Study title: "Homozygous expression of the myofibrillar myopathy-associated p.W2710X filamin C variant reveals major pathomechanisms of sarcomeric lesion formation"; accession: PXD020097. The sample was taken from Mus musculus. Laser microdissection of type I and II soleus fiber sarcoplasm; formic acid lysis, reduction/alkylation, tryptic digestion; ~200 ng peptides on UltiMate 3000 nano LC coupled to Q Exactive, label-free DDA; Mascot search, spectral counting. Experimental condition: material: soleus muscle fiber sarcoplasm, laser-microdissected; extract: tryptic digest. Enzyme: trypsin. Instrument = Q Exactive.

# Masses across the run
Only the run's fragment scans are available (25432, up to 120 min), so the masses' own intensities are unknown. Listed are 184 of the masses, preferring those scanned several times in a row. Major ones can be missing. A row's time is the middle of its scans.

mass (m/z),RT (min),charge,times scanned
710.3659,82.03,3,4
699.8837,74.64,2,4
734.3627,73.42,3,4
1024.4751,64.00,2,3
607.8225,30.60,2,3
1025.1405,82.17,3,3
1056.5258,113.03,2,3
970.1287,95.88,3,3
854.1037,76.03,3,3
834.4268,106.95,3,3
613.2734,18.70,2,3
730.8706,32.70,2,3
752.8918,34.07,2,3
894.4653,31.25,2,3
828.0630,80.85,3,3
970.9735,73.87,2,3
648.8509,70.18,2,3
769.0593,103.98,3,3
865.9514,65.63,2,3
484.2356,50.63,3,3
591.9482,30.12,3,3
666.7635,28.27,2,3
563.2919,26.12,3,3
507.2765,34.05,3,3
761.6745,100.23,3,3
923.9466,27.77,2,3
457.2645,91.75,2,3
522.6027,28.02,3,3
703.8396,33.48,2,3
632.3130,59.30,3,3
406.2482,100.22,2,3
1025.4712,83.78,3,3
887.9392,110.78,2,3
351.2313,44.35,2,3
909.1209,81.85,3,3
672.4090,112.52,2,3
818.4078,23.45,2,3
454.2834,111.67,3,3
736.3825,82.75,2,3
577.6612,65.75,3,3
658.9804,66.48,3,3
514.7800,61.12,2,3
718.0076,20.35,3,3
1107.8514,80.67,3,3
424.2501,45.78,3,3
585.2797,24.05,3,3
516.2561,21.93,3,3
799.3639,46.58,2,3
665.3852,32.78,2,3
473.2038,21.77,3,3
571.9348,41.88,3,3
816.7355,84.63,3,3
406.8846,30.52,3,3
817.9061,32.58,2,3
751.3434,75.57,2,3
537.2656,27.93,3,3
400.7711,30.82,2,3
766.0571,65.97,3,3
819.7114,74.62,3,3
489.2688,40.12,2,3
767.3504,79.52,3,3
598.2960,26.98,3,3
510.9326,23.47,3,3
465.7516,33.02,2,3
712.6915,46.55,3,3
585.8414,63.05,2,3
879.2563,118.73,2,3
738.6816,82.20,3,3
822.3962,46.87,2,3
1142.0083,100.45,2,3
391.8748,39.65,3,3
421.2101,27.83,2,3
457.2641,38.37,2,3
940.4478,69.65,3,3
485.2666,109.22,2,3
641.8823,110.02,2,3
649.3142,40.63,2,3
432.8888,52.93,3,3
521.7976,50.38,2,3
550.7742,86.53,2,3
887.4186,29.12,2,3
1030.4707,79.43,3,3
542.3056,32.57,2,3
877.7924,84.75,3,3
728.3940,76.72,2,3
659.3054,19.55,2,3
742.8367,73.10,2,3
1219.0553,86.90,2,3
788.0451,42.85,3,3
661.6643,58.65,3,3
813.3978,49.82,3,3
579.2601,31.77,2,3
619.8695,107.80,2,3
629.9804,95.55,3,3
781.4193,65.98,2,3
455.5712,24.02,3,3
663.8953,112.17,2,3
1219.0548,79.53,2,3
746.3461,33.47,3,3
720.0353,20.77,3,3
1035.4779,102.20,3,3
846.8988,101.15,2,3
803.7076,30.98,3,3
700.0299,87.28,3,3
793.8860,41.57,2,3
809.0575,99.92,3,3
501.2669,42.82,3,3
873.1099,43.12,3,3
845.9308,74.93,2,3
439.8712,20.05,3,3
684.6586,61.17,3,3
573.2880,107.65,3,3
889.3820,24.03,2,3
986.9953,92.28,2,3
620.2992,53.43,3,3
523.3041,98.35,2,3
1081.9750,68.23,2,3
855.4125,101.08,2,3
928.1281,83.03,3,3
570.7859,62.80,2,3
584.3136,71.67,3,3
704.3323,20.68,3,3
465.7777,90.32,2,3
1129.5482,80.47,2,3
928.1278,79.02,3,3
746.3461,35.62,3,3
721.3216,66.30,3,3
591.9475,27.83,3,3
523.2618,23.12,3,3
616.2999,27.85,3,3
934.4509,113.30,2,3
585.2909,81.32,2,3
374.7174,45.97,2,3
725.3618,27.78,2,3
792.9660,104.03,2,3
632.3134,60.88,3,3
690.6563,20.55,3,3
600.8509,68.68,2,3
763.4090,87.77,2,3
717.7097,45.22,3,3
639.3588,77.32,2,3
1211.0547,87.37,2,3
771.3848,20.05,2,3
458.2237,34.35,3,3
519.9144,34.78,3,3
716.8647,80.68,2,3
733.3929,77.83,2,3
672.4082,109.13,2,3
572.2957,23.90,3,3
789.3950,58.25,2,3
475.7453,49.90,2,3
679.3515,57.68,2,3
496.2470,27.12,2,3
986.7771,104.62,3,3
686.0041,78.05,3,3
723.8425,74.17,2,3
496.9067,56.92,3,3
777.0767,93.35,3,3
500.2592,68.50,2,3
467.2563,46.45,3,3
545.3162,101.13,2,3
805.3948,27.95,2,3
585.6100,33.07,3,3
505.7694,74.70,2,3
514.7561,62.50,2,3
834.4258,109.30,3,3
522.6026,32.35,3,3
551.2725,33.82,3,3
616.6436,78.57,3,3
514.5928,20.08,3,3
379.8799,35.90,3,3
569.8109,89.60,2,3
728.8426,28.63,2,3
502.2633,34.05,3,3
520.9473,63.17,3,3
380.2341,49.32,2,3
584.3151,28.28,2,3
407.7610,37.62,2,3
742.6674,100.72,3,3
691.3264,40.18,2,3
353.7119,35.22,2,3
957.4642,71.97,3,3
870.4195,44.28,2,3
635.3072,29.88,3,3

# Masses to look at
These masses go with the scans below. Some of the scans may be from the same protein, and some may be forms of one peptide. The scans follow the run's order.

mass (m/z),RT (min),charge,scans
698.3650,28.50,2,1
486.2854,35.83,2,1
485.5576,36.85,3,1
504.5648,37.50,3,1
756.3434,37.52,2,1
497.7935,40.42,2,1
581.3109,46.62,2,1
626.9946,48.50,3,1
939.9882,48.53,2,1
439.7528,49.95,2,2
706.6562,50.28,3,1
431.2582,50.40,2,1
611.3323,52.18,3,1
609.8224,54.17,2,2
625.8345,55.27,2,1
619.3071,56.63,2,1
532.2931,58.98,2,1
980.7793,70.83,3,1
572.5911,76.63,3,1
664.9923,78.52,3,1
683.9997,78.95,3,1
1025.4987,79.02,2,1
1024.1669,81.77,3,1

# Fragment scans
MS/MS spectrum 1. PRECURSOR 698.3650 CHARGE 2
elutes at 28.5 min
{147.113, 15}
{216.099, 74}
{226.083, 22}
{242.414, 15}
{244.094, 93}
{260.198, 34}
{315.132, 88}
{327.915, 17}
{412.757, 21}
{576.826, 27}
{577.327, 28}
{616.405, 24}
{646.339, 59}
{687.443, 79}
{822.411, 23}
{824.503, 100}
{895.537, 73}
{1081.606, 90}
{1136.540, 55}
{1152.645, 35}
Assigned peaks:
* 147.113 = y_1 +K
* 260.198 = y_2 +I
* 616.405 = y_5 +SIK[Formyl]
* 687.443 = y_6 +A
* 824.503 = y_7 +H
* 412.757 = y_7++
* 895.537 = y_8 +A
* 1081.606 = y_10 +GE
* 1152.645 = y_11 +A
* 576.826 = y_11++
* 244.094 = b_2 +NE
* 315.132 = b_3 +A
* 1136.540 = b_11
* 226.083 = b_2-H2O
* 216.099 = a_2
* 577.327 = y_11++ M+1
Shortlist:
1) NEAGEAHASIK[Formyl]IK (prob. 0.80)
2) NEAGEAHAS[Formyl]IKIK (prob. 0.05)
The peaks do not settle the modification site.
Source protein: Myosin-binding protein C, slow-type (Mybpc1, Q6P6L5)

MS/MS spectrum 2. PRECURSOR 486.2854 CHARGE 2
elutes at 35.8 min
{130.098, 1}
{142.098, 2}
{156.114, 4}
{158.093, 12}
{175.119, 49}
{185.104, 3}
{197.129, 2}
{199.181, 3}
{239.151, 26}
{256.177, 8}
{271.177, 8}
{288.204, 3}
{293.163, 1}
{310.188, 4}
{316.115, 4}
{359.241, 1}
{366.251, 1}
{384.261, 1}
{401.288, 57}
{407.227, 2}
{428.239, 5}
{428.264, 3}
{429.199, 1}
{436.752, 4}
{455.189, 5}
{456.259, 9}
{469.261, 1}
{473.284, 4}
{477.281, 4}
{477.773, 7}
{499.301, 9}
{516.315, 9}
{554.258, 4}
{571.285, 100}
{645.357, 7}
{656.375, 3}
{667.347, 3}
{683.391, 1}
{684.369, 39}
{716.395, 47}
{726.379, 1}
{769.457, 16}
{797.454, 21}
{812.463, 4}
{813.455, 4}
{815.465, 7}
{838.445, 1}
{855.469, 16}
Assigned peaks:
* 175.119 = y_1 +R
* 288.204 = y_2 +L
* 401.288 = y_3 +L
* 516.315 = y_4 +D
* 645.357 = y_5 +E
* 716.395 = y_6 +A
* 436.752 = y_7++ +R
* 256.177 = b_2 +VR
* 456.259 = b_4 +AE
* 571.285 = b_5 +D
* 684.369 = b_6 +L
* 797.454 = b_7 +L
* 158.093 = y_1-NH3
* 271.177 = y_2-NH3
* 384.261 = y_3-NH3
* 855.469 = y_7-NH3
* 428.239 = y_7-NH3++
* 239.151 = b_2-NH3
* 310.188 = b_3-NH3
* 554.258 = b_5-NH3
* 667.347 = b_6-NH3
* 428.264 = a_4
* 656.375 = a_6
* 769.457 = a_7
* 477.281 = precursor-H2O++
* 477.773 = precursor-NH3++
* 316.115 = internal AED
* 429.199 = internal AEDL
Shortlist:
1) VRAEDLLR (prob. 0.99)
Source protein: Myosin-binding protein C, slow-type (Mybpc1, Q6P6L5)

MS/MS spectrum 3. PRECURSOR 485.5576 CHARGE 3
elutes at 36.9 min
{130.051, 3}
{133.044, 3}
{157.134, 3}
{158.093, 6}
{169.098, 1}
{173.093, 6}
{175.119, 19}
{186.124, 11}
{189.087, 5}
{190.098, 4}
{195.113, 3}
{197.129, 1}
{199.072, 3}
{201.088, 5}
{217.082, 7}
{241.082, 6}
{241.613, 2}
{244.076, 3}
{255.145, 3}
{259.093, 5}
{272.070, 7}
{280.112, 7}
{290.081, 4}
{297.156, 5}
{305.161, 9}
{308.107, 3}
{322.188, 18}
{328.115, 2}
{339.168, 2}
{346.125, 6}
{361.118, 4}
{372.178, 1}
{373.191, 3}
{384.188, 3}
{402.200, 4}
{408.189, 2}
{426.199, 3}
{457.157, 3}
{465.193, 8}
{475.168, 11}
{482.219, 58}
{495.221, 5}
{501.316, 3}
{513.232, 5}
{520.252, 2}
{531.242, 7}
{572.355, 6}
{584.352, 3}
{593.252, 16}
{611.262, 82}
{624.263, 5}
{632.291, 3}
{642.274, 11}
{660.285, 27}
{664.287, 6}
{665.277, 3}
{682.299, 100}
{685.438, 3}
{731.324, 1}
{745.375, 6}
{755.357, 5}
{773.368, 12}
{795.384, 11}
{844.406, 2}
Assigned peaks:
* 175.119 = y_1 +R
* 322.188 = y_2 +F
* 482.219 = y_3 +C[Carbamidomethyl]
* 241.613 = y_3++
* 611.262 = y_4 +E
* 682.299 = y_5 +A
* 795.384 = y_6 +L
* 186.124 = b_2 +GK
* 402.200 = b_4 +SE
* 531.242 = b_5 +E
* 660.285 = b_6 +E
* 773.368 = b_7 +L
* 844.406 = b_8 +A
* 158.093 = y_1-NH3
* 305.161 = y_2-NH3
* 465.193 = y_3-NH3
* 593.252 = y_4-H2O
* 664.287 = y_5-H2O
* 665.277 = y_5-NH3
* 169.098 = b_2-NH3
* 255.145 = b_3-H2O
* 384.188 = b_4-H2O
* 513.232 = b_5-H2O
* 642.274 = b_6-H2O
* 755.357 = b_7-H2O
* 632.291 = a_6
* 745.375 = a_7
* 173.093 = internal AE-CO
* 189.087 = internal SE-CO
* 199.072 = internal SE-H2O
* 201.088 = internal AE
* 217.082 = internal SE
* 241.082 = internal EE-H2O
* 259.093 = internal EE
* 272.070 = internal EC[Carbamidomethyl]-H2O
* 280.112 = internal C[Carbamidomethyl]F-CO
* 290.081 = internal EC[Carbamidomethyl]
* 308.107 = internal C[Carbamidomethyl]F
* 328.115 = internal SEE-H2O
* 346.125 = internal SEE
* 361.118 = internal AEC[Carbamidomethyl]
* 372.178 = internal EEL
* 475.168 = internal SEEE
* 133.044 = imm C(cam)
Shortlist:
1) GKSEEELAEC[Carbamidomethyl]FR (prob. 0.99)
Source protein: Troponin C, skeletal muscle (Tnnc2, P20801)

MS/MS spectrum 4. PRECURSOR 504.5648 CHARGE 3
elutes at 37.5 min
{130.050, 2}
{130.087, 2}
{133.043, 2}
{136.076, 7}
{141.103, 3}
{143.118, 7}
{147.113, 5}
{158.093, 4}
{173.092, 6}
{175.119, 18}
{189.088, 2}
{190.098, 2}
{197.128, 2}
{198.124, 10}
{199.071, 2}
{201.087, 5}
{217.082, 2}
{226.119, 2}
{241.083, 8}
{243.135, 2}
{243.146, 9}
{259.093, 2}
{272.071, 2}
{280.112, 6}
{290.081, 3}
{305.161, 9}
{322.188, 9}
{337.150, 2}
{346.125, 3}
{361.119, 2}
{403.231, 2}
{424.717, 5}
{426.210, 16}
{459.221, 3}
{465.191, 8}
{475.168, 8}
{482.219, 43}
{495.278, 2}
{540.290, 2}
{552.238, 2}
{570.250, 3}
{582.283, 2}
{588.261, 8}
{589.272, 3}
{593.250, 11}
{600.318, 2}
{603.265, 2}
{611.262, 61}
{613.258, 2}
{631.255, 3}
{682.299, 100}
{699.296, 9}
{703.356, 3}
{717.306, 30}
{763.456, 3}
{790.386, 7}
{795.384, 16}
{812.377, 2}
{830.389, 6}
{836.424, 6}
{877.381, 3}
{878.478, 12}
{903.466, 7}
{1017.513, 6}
Against scan 3, the neutral mass is about 57.02 Da heavier. The peaks in common include scan 3's y_1, y_2, y_3, y_4, y_5 and y_6. Shifted by that mass: scan 3's b_2 to 243.146, b_4 to 459.221, b_5 to 588.261, b_6 to 717.306, b_7 to 830.389.
Assigned peaks:
* 175.119 = y_1 +R
* 322.188 = y_2 +F
* 482.219 = y_3 +C[Carbamidomethyl]
* 611.262 = y_4 +E
* 682.299 = y_5 +A
* 795.384 = y_6 +L
* 243.146 = b_2 +[Carbamidomethyl]-GK
* 459.221 = b_4 +SE
* 588.261 = b_5 +E
* 717.306 = b_6 +E
* 830.389 = b_7 +L
* 158.093 = y_1-NH3
* 305.161 = y_2-NH3
* 465.191 = y_3-NH3
* 593.250 = y_4-H2O
* 226.119 = b_2-NH3
* 570.250 = b_5-H2O
* 699.296 = b_6-H2O
* 812.377 = b_7-H2O
* 173.092 = internal AE-CO
* 189.088 = internal SE-CO
* 199.071 = internal SE-H2O
* 201.087 = internal AE
* 217.082 = internal SE
* 241.083 = internal EE-H2O
* 243.135 = internal EL
* 259.093 = internal EE
* 272.071 = internal EC[Carbamidomethyl]-H2O
* 290.081 = internal EC[Carbamidomethyl]
* 346.125 = internal SEE
* 361.119 = internal AEC[Carbamidomethyl]
* 475.168 = internal SEEE
* 133.043 = imm C(cam)
Shortlist:
1) [Carbamidomethyl]-GKSEEELAEC[Carbamidomethyl]FR (prob. 0.65)
2) GK[Carbamidomethyl]SEEELAEC[Carbamidomethyl]FR (prob. 0.05)
The peaks do not settle the modification site.
Source protein: Troponin C, skeletal muscle (Tnnc2, P20801), if the peptide is right

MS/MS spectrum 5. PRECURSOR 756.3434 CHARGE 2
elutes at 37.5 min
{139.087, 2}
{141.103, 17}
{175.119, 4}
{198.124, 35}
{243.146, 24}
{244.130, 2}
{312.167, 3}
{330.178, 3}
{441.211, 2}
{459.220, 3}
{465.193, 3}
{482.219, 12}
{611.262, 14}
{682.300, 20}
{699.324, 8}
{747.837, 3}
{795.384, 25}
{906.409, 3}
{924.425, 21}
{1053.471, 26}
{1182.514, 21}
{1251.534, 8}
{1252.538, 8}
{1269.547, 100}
Compared with scan 3, the neutral mass is about 57.02 Da heavier. Shared peaks include scan 3's y_1, y_3, y_4, y_5 and y_6. Moved by the same mass: that scan's b_2 to 243.146, b_4 to 459.220.
Assigned peaks:
* 175.119 = y_1 +R
* 482.219 = y_3 +C[Carbamidomethyl]F
* 611.262 = y_4 +E
* 682.300 = y_5 +A
* 795.384 = y_6 +L
* 924.425 = y_7 +E
* 1053.471 = y_8 +E
* 1182.514 = y_9 +E
* 1269.547 = y_10 +S
* 699.324 = y_11++ +K
* 243.146 = b_2 +[Carbamidomethyl]-GK
* 330.178 = b_3 +S
* 459.220 = b_4 +E
* 465.193 = y_3-NH3
* 906.409 = y_7-H2O
* 1251.534 = y_10-H2O
* 312.167 = b_3-H2O
* 441.211 = b_4-H2O
* 747.837 = precursor-NH3++
* 1252.538 = y_10-H2O M+1
Shortlist:
1) [Carbamidomethyl]-GKSEEELAEC[Carbamidomethyl]FR (prob. 0.90)
Source protein: Troponin C, skeletal muscle (Tnnc2, P20801)

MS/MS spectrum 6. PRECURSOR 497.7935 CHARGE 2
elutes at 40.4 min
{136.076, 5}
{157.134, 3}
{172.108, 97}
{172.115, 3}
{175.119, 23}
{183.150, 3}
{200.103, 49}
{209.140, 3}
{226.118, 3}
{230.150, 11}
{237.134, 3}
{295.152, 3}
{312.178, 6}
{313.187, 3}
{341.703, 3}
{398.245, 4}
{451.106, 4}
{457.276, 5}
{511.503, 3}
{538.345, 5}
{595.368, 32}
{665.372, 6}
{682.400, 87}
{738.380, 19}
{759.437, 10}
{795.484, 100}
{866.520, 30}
Assigned peaks:
* 682.400 = y_5
* 341.703 = y_5++
* 795.484 = y_6 +L
* 398.245 = y_6++
* 866.520 = y_7 +A
* 200.103 = b_2 +QA
* 313.187 = b_3 +L
* 665.372 = y_5-NH3
* 172.108 = a_2
Shortlist:
1) QALEHLRK (prob. 0.50)
Source protein: E3 ubiquitin-protein ligase TRIM68 (Trim68, Q8K243), if the peptide is right

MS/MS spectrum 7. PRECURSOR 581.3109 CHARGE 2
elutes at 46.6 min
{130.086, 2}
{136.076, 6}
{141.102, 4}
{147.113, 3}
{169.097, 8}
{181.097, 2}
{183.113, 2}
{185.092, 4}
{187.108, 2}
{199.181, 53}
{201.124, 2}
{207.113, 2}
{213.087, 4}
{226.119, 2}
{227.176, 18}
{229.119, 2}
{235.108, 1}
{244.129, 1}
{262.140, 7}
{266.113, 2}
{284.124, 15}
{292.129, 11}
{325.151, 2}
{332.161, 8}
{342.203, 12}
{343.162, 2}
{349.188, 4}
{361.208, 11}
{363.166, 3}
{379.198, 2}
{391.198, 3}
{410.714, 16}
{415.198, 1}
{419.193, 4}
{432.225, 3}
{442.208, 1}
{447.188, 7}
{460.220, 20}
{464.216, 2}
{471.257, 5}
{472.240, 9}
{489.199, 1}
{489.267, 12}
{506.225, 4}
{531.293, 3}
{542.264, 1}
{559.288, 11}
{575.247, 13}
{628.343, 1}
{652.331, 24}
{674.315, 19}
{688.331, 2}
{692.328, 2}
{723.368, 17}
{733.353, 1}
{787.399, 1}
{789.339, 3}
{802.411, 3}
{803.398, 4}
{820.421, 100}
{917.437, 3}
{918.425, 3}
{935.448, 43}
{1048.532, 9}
Assigned peaks:
* 147.113 = y_1 +K
* 262.140 = y_2 +D
* 361.208 = y_3 +V
* 489.267 = y_4 +Q
* 652.331 = y_5 +Y
* 723.368 = y_6 +A
* 820.421 = y_7 +P
* 410.714 = y_7++
* 935.448 = y_8 +D
* 1048.532 = y_9 +L
* 227.176 = b_2 +IL
* 342.203 = b_3 +D
* 130.086 = y_1-NH3
* 244.129 = y_2-H2O
* 471.257 = y_4-H2O
* 472.240 = y_4-NH3
* 802.411 = y_7-H2O
* 803.398 = y_7-NH3
* 917.437 = y_8-H2O
* 918.425 = y_8-NH3
* 199.181 = a_2
* 141.102 = internal PA-CO
* 169.097 = internal PA
* 185.092 = internal DP-CO
* 201.124 = internal LD-CO
* 207.113 = internal AY-CO
* 213.087 = internal DP
* 229.119 = internal LD
* 235.108 = internal AY
* 284.124 = internal DPA
* 292.129 = internal YQ
* 332.161 = internal PAY
* 343.162 = internal QVD
* 363.166 = internal AYQ
* 391.198 = internal YQV
* 447.188 = internal DPAY
* 460.220 = internal PAYQ
* 506.225 = internal YQVD
* 559.288 = internal PAYQV
* 674.315 = internal PAYQVD
* 136.076 = imm Y
Shortlist:
1) ILDPAYQVDK (prob. 0.99)
Source protein: Myosin-binding protein C, slow-type (Mybpc1, Q6P6L5)

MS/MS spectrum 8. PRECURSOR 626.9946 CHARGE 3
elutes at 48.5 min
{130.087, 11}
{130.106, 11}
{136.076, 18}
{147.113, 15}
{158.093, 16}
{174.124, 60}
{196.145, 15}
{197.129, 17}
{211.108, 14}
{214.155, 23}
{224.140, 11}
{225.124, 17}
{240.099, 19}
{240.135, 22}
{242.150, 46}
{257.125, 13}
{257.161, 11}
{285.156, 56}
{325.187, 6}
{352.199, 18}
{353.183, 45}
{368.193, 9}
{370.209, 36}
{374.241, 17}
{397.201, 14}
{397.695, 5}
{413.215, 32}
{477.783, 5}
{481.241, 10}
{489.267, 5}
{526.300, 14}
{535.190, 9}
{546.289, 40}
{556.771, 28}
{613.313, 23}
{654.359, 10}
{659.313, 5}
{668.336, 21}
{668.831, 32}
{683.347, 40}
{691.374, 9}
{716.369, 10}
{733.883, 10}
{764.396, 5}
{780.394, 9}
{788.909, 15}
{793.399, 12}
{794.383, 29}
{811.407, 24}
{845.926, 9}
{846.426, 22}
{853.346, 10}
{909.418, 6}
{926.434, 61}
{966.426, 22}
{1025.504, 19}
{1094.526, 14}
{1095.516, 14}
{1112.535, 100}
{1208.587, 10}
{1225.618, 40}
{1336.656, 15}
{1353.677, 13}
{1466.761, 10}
Assigned peaks:
* 147.113 = y_1 +K
* 374.241 = y_3 +NL
* 489.267 = y_4 +D
* 546.289 = y_5 +G
* 683.347 = y_6 +H
* 811.407 = y_7 +Q
* 926.434 = y_8 +D
* 1025.504 = y_9 +V
* 1112.535 = y_10 +S
* 556.771 = y_10++
* 1225.618 = y_11 +I
* 613.313 = y_11++
* 1353.677 = y_12 +Q
* 1466.761 = y_13 +L
* 733.883 = y_13++
* 285.156 = b_2 +[Carbamidomethyl]-VQ
* 413.215 = b_3 +Q
* 526.300 = b_4 +L
* 654.359 = b_5 +Q
* 130.087 = y_1-NH3
* 793.399 = y_7-H2O
* 794.383 = y_7-NH3
* 397.201 = y_7-H2O++
* 397.695 = y_7-NH3++
* 1094.526 = y_10-H2O
* 1095.516 = y_10-NH3
* 1208.587 = y_11-NH3
* 1336.656 = y_12-NH3
* 668.336 = y_12-H2O++
* 668.831 = y_12-NH3++
* 788.909 = y_14-H2O++
* 257.161 = a_2
* 214.155 = internal QL-CO
* 242.150 = internal QL
* 257.125 = internal QQ
* 370.209 = internal QQL
Shortlist:
1) [Carbamidomethyl]-VQQLQISVDQHGDNLK (prob. 0.70)

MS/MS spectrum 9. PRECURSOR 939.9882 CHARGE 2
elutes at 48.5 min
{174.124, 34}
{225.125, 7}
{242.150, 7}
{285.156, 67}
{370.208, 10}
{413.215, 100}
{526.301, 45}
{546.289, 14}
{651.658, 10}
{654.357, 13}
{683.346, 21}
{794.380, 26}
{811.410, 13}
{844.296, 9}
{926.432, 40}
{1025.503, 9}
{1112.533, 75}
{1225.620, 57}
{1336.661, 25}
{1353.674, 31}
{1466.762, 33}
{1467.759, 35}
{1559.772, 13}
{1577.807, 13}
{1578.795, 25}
Assigned peaks:
* 546.289 = y_5
* 683.346 = y_6 +H
* 811.410 = y_7 +Q
* 926.432 = y_8 +D
* 1025.503 = y_9 +V
* 1112.533 = y_10 +S
* 1225.620 = y_11 +I
* 1353.674 = y_12 +Q
* 1466.762 = y_13 +L
* 285.156 = b_2 +[Carbamidomethyl]-VQ
* 413.215 = b_3 +Q
* 526.301 = b_4 +L
* 654.357 = b_5 +Q
* 794.380 = y_7-NH3
* 1336.661 = y_12-NH3
* 1577.807 = y_14-NH3
* 242.150 = internal QL
* 370.208 = internal QQL
* 1467.759 = y_13 M+1
Shortlist:
1) [Carbamidomethyl]-VQQLQISVDQHGDNLK (prob. 0.75)

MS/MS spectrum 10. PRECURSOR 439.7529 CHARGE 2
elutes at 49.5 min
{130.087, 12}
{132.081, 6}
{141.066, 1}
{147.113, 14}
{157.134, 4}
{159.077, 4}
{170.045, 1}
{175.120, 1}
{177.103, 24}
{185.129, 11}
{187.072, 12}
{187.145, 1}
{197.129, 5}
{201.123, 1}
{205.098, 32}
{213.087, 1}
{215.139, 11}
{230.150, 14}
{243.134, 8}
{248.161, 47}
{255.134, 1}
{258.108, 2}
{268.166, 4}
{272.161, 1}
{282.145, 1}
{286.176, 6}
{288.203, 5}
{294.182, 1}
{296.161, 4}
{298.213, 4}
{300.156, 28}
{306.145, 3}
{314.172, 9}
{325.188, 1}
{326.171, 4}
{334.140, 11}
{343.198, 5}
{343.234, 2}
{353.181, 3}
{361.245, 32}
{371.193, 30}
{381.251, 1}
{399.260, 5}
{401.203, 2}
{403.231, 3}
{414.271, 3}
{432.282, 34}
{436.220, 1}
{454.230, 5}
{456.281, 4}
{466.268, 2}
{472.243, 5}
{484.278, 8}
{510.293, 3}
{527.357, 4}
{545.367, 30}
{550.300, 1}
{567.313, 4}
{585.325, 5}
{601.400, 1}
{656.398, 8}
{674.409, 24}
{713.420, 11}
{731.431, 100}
Assigned peaks:
* 147.113 = y_1 +K
* 248.161 = y_2 +T
* 361.245 = y_3 +L
* 432.282 = y_4 +A
* 545.367 = y_5 +L
* 674.409 = y_6 +E
* 731.431 = y_7 +G
* 205.098 = b_2 +FG
* 334.140 = b_3 +E
* 130.087 = y_1-NH3
* 230.150 = y_2-H2O
* 343.234 = y_3-H2O
* 414.271 = y_4-H2O
* 527.357 = y_5-H2O
* 656.398 = y_6-H2O
* 713.420 = y_7-H2O
* 177.103 = a_2
* 306.145 = a_3
* 157.134 = internal LA-CO
* 159.077 = internal GE-CO
* 185.129 = internal LA
* 187.072 = internal GE
* 187.145 = internal LT-CO
* 197.129 = internal LT-H2O
* 215.139 = internal LT
* 243.134 = internal EL
* 268.166 = internal ALT-H2O
* 282.145 = internal GEL-H2O
* 286.176 = internal ALT
* 296.161 = internal ELA-H2O
* 298.213 = internal LAL
* 300.156 = internal GEL
* 314.172 = internal ELA
* 371.193 = internal GELA
* 399.260 = internal LALT
Shortlist:
1) FGELALTK (prob. 0.99)
Source protein: Trifunctional enzyme subunit alpha, mitochondrial (Hadha, Q8BMS1)

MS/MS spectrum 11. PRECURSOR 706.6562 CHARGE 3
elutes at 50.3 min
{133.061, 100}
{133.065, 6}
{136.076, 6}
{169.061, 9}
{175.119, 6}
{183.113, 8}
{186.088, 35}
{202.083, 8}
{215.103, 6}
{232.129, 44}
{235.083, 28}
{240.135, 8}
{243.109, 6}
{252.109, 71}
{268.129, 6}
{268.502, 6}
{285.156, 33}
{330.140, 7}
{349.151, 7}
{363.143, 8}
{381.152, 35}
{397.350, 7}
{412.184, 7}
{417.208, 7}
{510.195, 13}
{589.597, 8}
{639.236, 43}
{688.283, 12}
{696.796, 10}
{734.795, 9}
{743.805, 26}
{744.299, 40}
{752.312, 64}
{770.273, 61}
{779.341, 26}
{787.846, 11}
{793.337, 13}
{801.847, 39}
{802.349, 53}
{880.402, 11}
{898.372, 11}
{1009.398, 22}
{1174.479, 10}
Assigned peaks:
* 133.061 = y_1 +N
* 232.129 = y_2 +V
* 417.208 = y_4 +GQ
* 252.109 = b_2 +NH
* 381.152 = b_3 +E
* 510.195 = b_4 +E
* 639.236 = b_5 +E
* 770.273 = b_6 +M
* 898.372 = b_7 +K
* 1174.479 = b_9 +EF
* 688.283 = b_11++ +SN
* 752.312 = b_12++ +Q
* 801.847 = b_13++ +V
* 215.103 = y_2-NH3
* 235.083 = b_2-NH3
* 363.143 = b_3-H2O
* 1009.398 = b_8-H2O
* 743.805 = b_12-NH3++
* 793.337 = b_13-NH3++
* 186.088 = internal GQ
* 202.083 = internal SN
* 243.109 = internal NQ
* 285.156 = internal VGQ
* 330.140 = internal SNQ
* 349.151 = internal FSN
* 802.349 = b_13++ M+1
Shortlist:
1) NHEEEMKEFSNQVVGQVN (prob. 0.99)

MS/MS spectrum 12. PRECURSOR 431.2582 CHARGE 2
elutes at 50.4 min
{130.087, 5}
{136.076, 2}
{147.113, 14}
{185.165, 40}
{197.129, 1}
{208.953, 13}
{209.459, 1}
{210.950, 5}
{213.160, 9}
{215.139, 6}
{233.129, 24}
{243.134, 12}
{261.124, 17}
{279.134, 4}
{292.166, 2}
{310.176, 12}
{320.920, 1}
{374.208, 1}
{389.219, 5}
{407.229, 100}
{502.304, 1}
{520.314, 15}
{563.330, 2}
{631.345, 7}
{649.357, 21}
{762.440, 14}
Assigned peaks:
* 147.113 = y_1 +K
* 310.176 = y_2 +Y
* 407.229 = y_3 +P
* 520.314 = y_4 +I
* 649.357 = y_5 +E
* 213.160 = b_2 +IV
* 130.087 = y_1-NH3
* 292.166 = y_2-H2O
* 389.219 = y_3-H2O
* 502.304 = y_4-H2O
* 631.345 = y_5-H2O
* 185.165 = a_2
* 215.139 = internal EI-CO
* 233.129 = internal PY-CO
* 243.134 = internal EI
* 261.124 = internal PY
* 374.208 = internal IPY
* 136.076 = imm Y
Shortlist:
1) IVEIPYK (prob. 0.95)
Source protein: Squamous cell carcinoma antigen 2 (Scca2, Q9Z2G2)

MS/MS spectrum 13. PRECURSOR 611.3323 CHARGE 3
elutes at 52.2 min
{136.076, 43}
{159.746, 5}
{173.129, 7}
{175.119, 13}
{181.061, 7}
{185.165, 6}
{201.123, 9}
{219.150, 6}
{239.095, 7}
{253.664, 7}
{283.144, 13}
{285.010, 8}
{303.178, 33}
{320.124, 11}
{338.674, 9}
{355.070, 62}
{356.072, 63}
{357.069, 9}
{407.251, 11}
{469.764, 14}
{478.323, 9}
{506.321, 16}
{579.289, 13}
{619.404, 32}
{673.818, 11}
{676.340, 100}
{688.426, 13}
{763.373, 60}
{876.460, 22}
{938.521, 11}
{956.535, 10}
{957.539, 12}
Assigned peaks:
* 175.119 = y_1 +R
* 303.178 = y_2 +Q
* 579.289 = y_4 +FE
* 676.340 = y_5 +P
* 338.674 = y_5++
* 763.373 = y_6 +S
* 876.460 = y_7 +L
* 407.251 = b_3 +IRH
* 506.321 = b_4 +V
* 253.664 = b_4++
* 619.404 = b_5 +I
* 956.535 = b_8 +SYS
* 688.426 = b_6-H2O
* 938.521 = b_8-H2O
* 469.764 = b_8-H2O++
* 478.323 = a_4
* 173.129 = internal IS-CO
* 201.123 = internal IS
* 136.076 = imm Y
* 957.539 = b_8 M+1
Shortlist:
1) IRHVISYSLSPFEQR (prob. 0.99)
Source protein: Cytochrome b-c1 complex subunit 8 (Uqcrq, Q9CQ69)

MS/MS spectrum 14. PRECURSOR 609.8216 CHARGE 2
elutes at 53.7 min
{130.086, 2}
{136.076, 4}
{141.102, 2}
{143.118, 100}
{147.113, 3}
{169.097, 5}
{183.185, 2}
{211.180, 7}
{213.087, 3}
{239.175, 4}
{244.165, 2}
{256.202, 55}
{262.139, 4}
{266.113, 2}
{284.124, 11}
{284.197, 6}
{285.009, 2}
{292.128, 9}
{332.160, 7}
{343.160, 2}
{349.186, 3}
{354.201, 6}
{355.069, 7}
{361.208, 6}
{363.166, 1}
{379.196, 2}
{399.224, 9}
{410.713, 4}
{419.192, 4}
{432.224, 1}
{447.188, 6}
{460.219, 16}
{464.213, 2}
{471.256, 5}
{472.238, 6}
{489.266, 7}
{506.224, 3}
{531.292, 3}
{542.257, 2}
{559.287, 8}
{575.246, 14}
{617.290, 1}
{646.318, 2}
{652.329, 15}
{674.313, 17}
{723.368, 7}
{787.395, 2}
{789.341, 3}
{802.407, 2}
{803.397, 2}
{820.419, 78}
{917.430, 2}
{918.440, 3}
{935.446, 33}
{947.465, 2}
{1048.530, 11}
Against scan 7, the neutral mass is about 57.02 Da heavier. Shared peaks include that scan's y_3, y_4, y_5, y_6, y_7, y_7++, y_8 and y_9. Shifted by that mass: scan 7's b_2 to 284.197, b_3 to 399.224.
Assigned peaks:
* 147.113 = y_1 +K
* 262.139 = y_2 +D
* 361.208 = y_3 +V
* 489.266 = y_4 +Q
* 652.329 = y_5 +Y
* 723.368 = y_6 +A
* 820.419 = y_7 +P
* 410.713 = y_7++
* 935.446 = y_8 +D
* 1048.530 = y_9 +L
* 284.197 = b_2 +[Carbamidomethyl]-IL
* 399.224 = b_3 +D
* 130.086 = y_1-NH3
* 471.256 = y_4-H2O
* 472.238 = y_4-NH3
* 802.407 = y_7-H2O
* 803.397 = y_7-NH3
* 917.430 = y_8-H2O
* 143.118 = a_1
* 256.202 = a_2
* 141.102 = internal PA-CO
* 169.097 = internal PA
* 213.087 = internal DP
* 284.124 = internal DPA
* 292.128 = internal YQ
* 332.160 = internal PAY
* 343.160 = internal QVD
* 363.166 = internal AYQ
* 447.188 = internal DPAY
* 460.219 = internal PAYQ
* 506.224 = internal YQVD
* 559.287 = internal PAYQV
* 674.313 = internal PAYQVD
* 136.076 = imm Y
Shortlist:
1) [Carbamidomethyl]-ILDPAYQVDK (prob. 0.90)
Source protein: Myosin-binding protein C, slow-type (Mybpc1, Q6P6L5)

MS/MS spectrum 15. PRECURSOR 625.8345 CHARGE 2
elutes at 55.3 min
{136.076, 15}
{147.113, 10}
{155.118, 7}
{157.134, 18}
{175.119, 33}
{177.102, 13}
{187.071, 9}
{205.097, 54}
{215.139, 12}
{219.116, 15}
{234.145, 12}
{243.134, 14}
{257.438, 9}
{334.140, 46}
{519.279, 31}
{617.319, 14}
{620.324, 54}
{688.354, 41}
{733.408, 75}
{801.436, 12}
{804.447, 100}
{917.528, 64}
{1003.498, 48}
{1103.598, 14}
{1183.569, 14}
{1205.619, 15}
Against scan 10, this peptide measures about 372.16 Da heavier. Recurring here: that scan's b_2, b_3 and y_1. Shifted by that mass: scan 10's y_2 to 620.324 (y_5 here), y_3 to 733.408 (y_6 here), y_4 to 804.447 (y_7 here), y_5 to 917.528 (y_8 here), y_7 to 1103.598 (y_10 here).
Assigned peaks:
* 147.113 = y_1 +K
* 234.145 = y_2 +S
* 519.279 = y_4 +K[Formyl]E
* 620.324 = y_5 +T
* 733.408 = y_6 +L
* 804.447 = y_7 +A
* 917.528 = y_8 +L
* 1103.598 = y_10 +GE
* 205.097 = b_2 +FG
* 334.140 = b_3 +E
* 177.102 = a_2
* 617.319 = precursor-NH3++
* 187.071 = internal GE
* 215.139 = internal LT
* 243.134 = internal EL
Shortlist:
1) FGELALTK[Formyl]ESK (prob. 0.90)
Source protein: Trifunctional enzyme subunit alpha, mitochondrial (Hadha, Q8BMS1)

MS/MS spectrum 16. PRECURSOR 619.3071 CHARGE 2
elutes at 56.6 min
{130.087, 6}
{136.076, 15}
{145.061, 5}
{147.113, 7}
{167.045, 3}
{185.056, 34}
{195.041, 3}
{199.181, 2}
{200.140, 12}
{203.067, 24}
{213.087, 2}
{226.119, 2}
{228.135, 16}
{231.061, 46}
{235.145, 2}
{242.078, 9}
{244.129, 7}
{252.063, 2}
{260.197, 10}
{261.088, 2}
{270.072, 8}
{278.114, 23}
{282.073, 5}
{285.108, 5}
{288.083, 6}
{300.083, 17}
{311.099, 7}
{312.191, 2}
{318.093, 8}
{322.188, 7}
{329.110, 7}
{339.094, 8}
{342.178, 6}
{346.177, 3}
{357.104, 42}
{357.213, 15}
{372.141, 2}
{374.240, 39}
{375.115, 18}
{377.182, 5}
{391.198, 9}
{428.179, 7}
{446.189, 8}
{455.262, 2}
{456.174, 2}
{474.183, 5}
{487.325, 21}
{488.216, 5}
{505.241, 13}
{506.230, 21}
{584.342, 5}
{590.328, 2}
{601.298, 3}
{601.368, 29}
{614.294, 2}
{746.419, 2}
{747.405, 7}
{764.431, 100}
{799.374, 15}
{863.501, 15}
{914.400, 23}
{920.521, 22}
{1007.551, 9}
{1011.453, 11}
Assigned peaks:
* 147.113 = y_1 +K
* 260.197 = y_2 +L
* 374.240 = y_3 +N
* 487.325 = y_4 +I
* 601.368 = y_5 +N
* 764.431 = y_6 +Y
* 863.501 = y_7 +V
* 920.521 = y_8 +G
* 1007.551 = y_9 +S
* 231.061 = b_2 +DD
* 318.093 = b_3 +S
* 375.115 = b_4 +G
* 474.183 = b_5 +V
* 130.087 = y_1-NH3
* 357.213 = y_3-NH3
* 584.342 = y_5-NH3
* 747.405 = y_6-NH3
* 300.083 = b_3-H2O
* 357.104 = b_4-H2O
* 456.174 = b_5-H2O
* 203.067 = a_2
* 446.189 = a_5
* 145.061 = internal SG
* 200.140 = internal NI-CO
* 226.119 = internal SGV-H2O
* 228.135 = internal NI
* 244.129 = internal SGV
* 278.114 = internal YN
* 342.178 = internal NIN
* 377.182 = internal VYN
* 391.198 = internal YNI
* 455.262 = internal NINL
* 505.241 = internal YNIN
* 136.076 = imm Y
Shortlist:
1) DDSGVYNINLK (prob. 0.99)
Source protein: Myosin-binding protein C, slow-type (Mybpc1, Q6P6L5)

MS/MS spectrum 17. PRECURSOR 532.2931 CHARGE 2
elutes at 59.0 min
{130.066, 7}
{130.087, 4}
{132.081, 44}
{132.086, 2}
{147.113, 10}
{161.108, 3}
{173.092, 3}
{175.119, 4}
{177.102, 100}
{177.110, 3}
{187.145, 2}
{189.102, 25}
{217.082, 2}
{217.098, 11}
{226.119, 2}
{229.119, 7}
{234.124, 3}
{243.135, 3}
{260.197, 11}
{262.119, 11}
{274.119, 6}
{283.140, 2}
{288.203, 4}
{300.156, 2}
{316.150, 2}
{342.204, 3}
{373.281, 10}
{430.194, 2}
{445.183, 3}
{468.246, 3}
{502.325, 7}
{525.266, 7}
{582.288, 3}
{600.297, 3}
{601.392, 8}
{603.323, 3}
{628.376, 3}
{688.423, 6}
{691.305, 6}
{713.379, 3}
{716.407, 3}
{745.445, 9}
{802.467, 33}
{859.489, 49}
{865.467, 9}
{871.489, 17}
Assigned peaks: none made
Shortlist: unidentified

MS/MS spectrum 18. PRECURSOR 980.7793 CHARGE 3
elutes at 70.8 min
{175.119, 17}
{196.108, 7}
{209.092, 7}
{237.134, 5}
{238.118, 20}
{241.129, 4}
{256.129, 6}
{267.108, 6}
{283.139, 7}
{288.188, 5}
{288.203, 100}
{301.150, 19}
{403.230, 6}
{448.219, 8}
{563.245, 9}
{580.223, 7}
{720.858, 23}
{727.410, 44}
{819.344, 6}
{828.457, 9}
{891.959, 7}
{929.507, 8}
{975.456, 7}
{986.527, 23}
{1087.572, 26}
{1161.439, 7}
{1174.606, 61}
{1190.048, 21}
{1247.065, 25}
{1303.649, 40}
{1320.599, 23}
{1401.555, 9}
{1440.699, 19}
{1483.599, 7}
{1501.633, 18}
Assigned peaks:
* 175.119 = y_1 +R
* 288.203 = y_2 +I
* 403.230 = y_3 +D
* 727.410 = y_6 +PNI
* 828.457 = y_7 +T
* 929.507 = y_8 +T
* 986.527 = y_9 +G
* 1087.572 = y_10 +T
* 1174.606 = y_11 +S
* 1303.649 = y_12 +E
* 1440.699 = y_13 +H
* 720.858 = y_13++
* 1247.065 = y_22++
* 1320.599 = y_23++ +F
* 301.150 = b_2 +[Carbamidomethyl]-DK
* 448.219 = b_3 +F
* 563.245 = b_4 +D
* 580.223 = b_9++
* 1401.555 = b_11 +LE
* 819.344 = b_13++ +VH
* 283.139 = b_2-H2O
* 1483.599 = b_12-NH3
* 237.134 = internal VH
* 267.108 = internal HE
Shortlist:
1) [Carbamidomethyl]-DKFDSC[Carbamidomethyl]SFDLEVHESTGTTPNIDIR (prob. 0.70)
Source protein: Myosin-binding protein C, slow-type (Mybpc1, Q6P6L5), if the peptide is right

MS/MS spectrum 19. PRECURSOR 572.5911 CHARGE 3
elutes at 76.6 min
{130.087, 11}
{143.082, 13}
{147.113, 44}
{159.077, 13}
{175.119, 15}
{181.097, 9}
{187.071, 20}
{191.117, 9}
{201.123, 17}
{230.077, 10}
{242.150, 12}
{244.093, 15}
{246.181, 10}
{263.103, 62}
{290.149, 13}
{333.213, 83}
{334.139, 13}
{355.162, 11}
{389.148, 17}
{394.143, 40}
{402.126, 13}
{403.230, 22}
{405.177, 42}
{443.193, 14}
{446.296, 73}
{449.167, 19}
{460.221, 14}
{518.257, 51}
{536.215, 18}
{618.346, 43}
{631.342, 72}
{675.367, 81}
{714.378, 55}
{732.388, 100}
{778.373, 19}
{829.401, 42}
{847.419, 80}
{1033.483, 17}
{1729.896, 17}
Assigned peaks:
* 147.113 = y_1 +K
* 246.181 = y_2 +V
* 333.213 = y_3 +S
* 446.296 = y_4 +I
* 618.346 = y_6 +GD
* 675.367 = y_7 +G
* 732.388 = y_8 +G
* 847.419 = y_9 +D
* 1033.483 = y_11 +DA
* 143.082 = b_2 +AA
* 290.149 = b_3 +F
* 405.177 = b_4 +D
* 536.215 = b_5 +M
* 130.087 = y_1-NH3
* 714.378 = y_8-H2O
* 829.401 = y_9-H2O
* 159.077 = internal DA-CO
* 187.071 = internal DA
* 201.123 = internal IS
* 230.077 = internal DGG
* 244.093 = internal ADG
* 263.103 = internal FD
* 334.139 = internal AFD
* 394.143 = internal FDM
* 449.167 = internal FDAD
Shortlist:
1) AAFDMFDADGGGDISVK (prob. 0.99)
Source protein: Troponin C, skeletal muscle (Tnnc2, P20801)

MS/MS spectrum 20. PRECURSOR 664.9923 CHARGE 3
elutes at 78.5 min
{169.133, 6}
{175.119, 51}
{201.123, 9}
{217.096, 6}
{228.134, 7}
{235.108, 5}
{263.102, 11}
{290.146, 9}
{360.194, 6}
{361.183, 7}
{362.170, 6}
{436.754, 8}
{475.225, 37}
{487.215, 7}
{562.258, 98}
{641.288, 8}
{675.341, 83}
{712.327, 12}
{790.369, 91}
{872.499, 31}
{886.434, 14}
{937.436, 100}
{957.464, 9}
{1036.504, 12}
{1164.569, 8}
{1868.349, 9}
Assigned peaks:
* 175.119 = y_1 +R
* 290.146 = y_2 +D
* 361.183 = y_3 +A
* 475.225 = y_4 +N
* 562.258 = y_5 +S
* 675.341 = y_6 +I
* 790.369 = y_7 +D
* 937.436 = y_8 +F
* 1036.504 = y_9 +V
* 1164.569 = y_11 +GA
* 487.215 = b_6
* 886.434 = b_11
* 957.464 = b_12 +A
* 641.288 = b_8-H2O
* 712.327 = b_9-H2O
* 201.123 = internal IS
* 228.134 = internal AVG
* 235.108 = internal FD-CO
* 263.102 = internal FD
* 362.170 = internal VFD
Shortlist:
1) GTGGVDTAAVGAVFDISNADR (prob. 0.99)
Source protein: Creatine kinase M-type (Ckm, P07310)

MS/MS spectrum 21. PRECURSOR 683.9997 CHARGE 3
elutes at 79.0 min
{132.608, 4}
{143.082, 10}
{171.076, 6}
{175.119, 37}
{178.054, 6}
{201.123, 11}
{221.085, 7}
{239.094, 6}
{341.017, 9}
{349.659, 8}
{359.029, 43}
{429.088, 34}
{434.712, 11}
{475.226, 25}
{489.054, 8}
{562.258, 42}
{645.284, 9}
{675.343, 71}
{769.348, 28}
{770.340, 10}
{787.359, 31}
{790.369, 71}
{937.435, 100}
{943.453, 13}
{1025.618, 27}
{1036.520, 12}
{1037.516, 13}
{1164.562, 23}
Assigned peaks:
* 175.119 = y_1 +R
* 475.226 = y_4 +NAD
* 562.258 = y_5 +S
* 675.343 = y_6 +I
* 790.369 = y_7 +D
* 937.435 = y_8 +F
* 1164.562 = y_11 +GAV
* 645.284 = b_7
* 787.359 = b_9 +AA
* 943.453 = b_11 +VG
* 769.348 = b_9-H2O
* 143.082 = internal AA
* 201.123 = internal IS
Shortlist:
1) [Carbamidomethyl]-GTGGVDTAAVGAVFDISNADR (prob. 0.50)
2) GTGGVD[Carbamidomethyl]TAAVGAVFDISNADR (prob. 0.05)
The peaks do not settle the modification site.
Source protein: Creatine kinase M-type (Ckm, P07310), if the peptide is right

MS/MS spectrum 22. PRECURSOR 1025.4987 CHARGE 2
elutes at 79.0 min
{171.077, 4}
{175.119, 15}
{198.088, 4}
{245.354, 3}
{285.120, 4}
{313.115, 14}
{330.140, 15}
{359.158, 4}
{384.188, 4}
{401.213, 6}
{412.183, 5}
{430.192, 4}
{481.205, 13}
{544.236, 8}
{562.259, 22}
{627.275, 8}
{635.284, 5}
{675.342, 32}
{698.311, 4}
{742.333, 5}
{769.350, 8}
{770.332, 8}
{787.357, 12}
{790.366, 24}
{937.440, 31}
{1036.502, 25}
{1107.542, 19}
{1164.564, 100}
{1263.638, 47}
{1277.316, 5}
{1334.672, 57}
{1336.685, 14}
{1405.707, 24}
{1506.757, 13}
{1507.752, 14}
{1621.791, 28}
Assigned peaks:
* 175.119 = y_1 +R
* 562.259 = y_5
* 675.342 = y_6 +I
* 790.366 = y_7 +D
* 937.440 = y_8 +F
* 1036.502 = y_9 +V
* 1107.542 = y_10 +A
* 1164.564 = y_11 +G
* 1263.638 = y_12 +V
* 1334.672 = y_13 +A
* 1405.707 = y_14 +A
* 1506.757 = y_15 +T
* 1621.791 = y_16 +D
* 330.140 = b_4
* 544.236 = b_6 +VD
* 787.357 = b_9 +TAA
* 198.088 = b_2-H2O
* 627.275 = b_7-H2O
* 698.311 = b_8-H2O
* 769.350 = b_9-H2O
* 359.158 = internal DTAA
* 430.192 = internal DISN
* 1507.752 = y_15 M+1
Shortlist:
1) [Carbamidomethyl]-GTGGVDTAAVGAVFDISNADR (prob. 0.30)
Source protein: Creatine kinase M-type (Ckm, P07310), if the peptide is right

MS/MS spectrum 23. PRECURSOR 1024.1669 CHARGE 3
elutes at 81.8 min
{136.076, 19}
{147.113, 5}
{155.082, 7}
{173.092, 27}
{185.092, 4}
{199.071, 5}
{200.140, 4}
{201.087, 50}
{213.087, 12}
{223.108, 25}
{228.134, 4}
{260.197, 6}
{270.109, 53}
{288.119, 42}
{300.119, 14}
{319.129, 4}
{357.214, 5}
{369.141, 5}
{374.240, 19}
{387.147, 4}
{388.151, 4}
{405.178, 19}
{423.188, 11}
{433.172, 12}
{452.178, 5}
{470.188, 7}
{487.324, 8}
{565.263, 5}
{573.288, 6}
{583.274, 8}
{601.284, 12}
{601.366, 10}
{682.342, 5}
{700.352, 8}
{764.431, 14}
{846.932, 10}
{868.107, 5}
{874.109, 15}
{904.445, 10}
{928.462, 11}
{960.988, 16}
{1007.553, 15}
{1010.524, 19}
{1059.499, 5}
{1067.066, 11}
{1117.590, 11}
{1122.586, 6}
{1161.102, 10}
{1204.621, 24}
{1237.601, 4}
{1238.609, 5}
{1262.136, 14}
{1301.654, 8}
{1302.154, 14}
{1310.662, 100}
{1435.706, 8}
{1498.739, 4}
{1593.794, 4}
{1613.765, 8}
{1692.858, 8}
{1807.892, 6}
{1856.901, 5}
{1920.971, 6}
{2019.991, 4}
Compared with scan 16, the neutral mass is about 1832.88 Da heavier. The peaks in common include scan 16's y_1, y_2, y_3, y_4, y_5, y_6 and y_9.
Assigned peaks:
* 147.113 = y_1 +K
* 260.197 = y_2 +L
* 374.240 = y_3 +N
* 487.324 = y_4 +I
* 601.366 = y_5 +N
* 764.431 = y_6 +Y
* 1007.553 = y_9 +SGV
* 1122.586 = y_10 +D
* 1237.601 = y_11 +D
* 1593.794 = y_14 +AER
* 1692.858 = y_15 +V
* 846.932 = y_15++
* 1807.892 = y_16 +D
* 904.445 = y_16++
* 1920.971 = y_17 +I
* 960.988 = y_17++
* 1010.524 = y_18++ +V
* 1067.066 = y_19++ +L
* 1117.590 = y_20++ +T
* 1161.102 = y_21++ +S
* 1204.621 = y_22++ +S
* 1262.136 = y_23++ +D
* 1310.662 = y_24++ +P
* 928.462 = y_25+++ +Y
* 1435.706 = y_26++ +S
* 201.087 = b_2 +AE
* 288.119 = b_3 +S
* 357.214 = y_3-NH3
* 1301.654 = y_24-H2O++
* 1302.154 = y_24-NH3++
* 270.109 = b_3-H2O
* 433.172 = b_4-H2O
* 173.092 = a_2
* 185.092 = internal PD-CO
* 200.140 = internal NI-CO
* 213.087 = internal PD
* 228.134 = internal NI
* 300.119 = internal PDS
* 601.284 = internal PDSSTL
* 136.076 = imm Y
* 1238.609 = y_11 M+1
Shortlist:
1) AESYPDSSTLVIDVAERDDSGVYNINLK (prob. 0.99)
Source protein: Myosin-binding protein C, slow-type (Mybpc1, Q6P6L5)

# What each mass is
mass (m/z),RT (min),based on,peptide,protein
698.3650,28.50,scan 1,NEAGEAHASIK[Formyl]IK (site uncertain),Mybpc1
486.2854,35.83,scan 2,VRAEDLLR,Mybpc1
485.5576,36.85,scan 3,GKSEEELAEC[Carbamidomethyl]FR,Tnnc2
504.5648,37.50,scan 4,[Carbamidomethyl]-GKSEEELAEC[Carbamidomethyl]FR (uncertain),"Tnnc2, if the peptide is right"
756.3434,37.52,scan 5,[Carbamidomethyl]-GKSEEELAEC[Carbamidomethyl]FR,Tnnc2
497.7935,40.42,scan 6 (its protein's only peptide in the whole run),QALEHLRK (uncertain),"Trim68, if the peptide is right (rests on one peptide)"
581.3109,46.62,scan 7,ILDPAYQVDK,Mybpc1
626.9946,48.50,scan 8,[Carbamidomethyl]-VQQLQISVDQHGDNLK (uncertain),-
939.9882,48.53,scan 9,[Carbamidomethyl]-VQQLQISVDQHGDNLK (uncertain),-
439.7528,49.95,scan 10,FGELALTK,Hadha
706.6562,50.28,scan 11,NHEEEMKEFSNQVVGQVN,-
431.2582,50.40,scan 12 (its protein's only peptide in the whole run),IVEIPYK,Scca2 (rests on one peptide)
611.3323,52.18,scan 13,IRHVISYSLSPFEQR,Uqcrq
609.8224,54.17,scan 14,[Carbamidomethyl]-ILDPAYQVDK,Mybpc1
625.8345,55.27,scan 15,FGELALTK[Formyl]ESK,Hadha
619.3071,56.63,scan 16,DDSGVYNINLK,Mybpc1
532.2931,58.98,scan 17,no label,-
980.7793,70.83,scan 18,[Carbamidomethyl]-DKFDSC[Carbamidomethyl]SFDLEVHESTGTTPNIDIR (uncertain),"Mybpc1, if the peptide is right"
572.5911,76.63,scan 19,AAFDMFDADGGGDISVK,Tnnc2
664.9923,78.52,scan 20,GTGGVDTAAVGAVFDISNADR,Ckm
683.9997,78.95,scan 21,[Carbamidomethyl]-GTGGVDTAAVGAVFDISNADR (only a guess),"Ckm, if the peptide is right"
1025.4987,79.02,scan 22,[Carbamidomethyl]-GTGGVDTAAVGAVFDISNADR (only a guess),"Ckm, if the peptide is right"
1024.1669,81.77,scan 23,AESYPDSSTLVIDVAERDDSGVYNINLK,Mybpc1

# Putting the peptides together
- Scans 1, 2, 7, 14, 16 and 23: 5 peptides of Myosin-binding protein C, slow-type (Mybpc1, Q6P6L5). These scans cover residues 82-89, 258-267 and 576-616 of its 1124 residues. Scan 18 may belong here too.
- Scans 3, 5 and 19: 2 peptides of Troponin C, skeletal muscle (Tnnc2, P20801). These scans cover residues 22-38 and 90-101 of its 160 residues. Scan 4 may belong here too.
- Scans 10 and 15: 2 peptides of Trifunctional enzyme subunit alpha, mitochondrial (Hadha, Q8BMS1). These scans cover residues 327-337 of its 763 residues.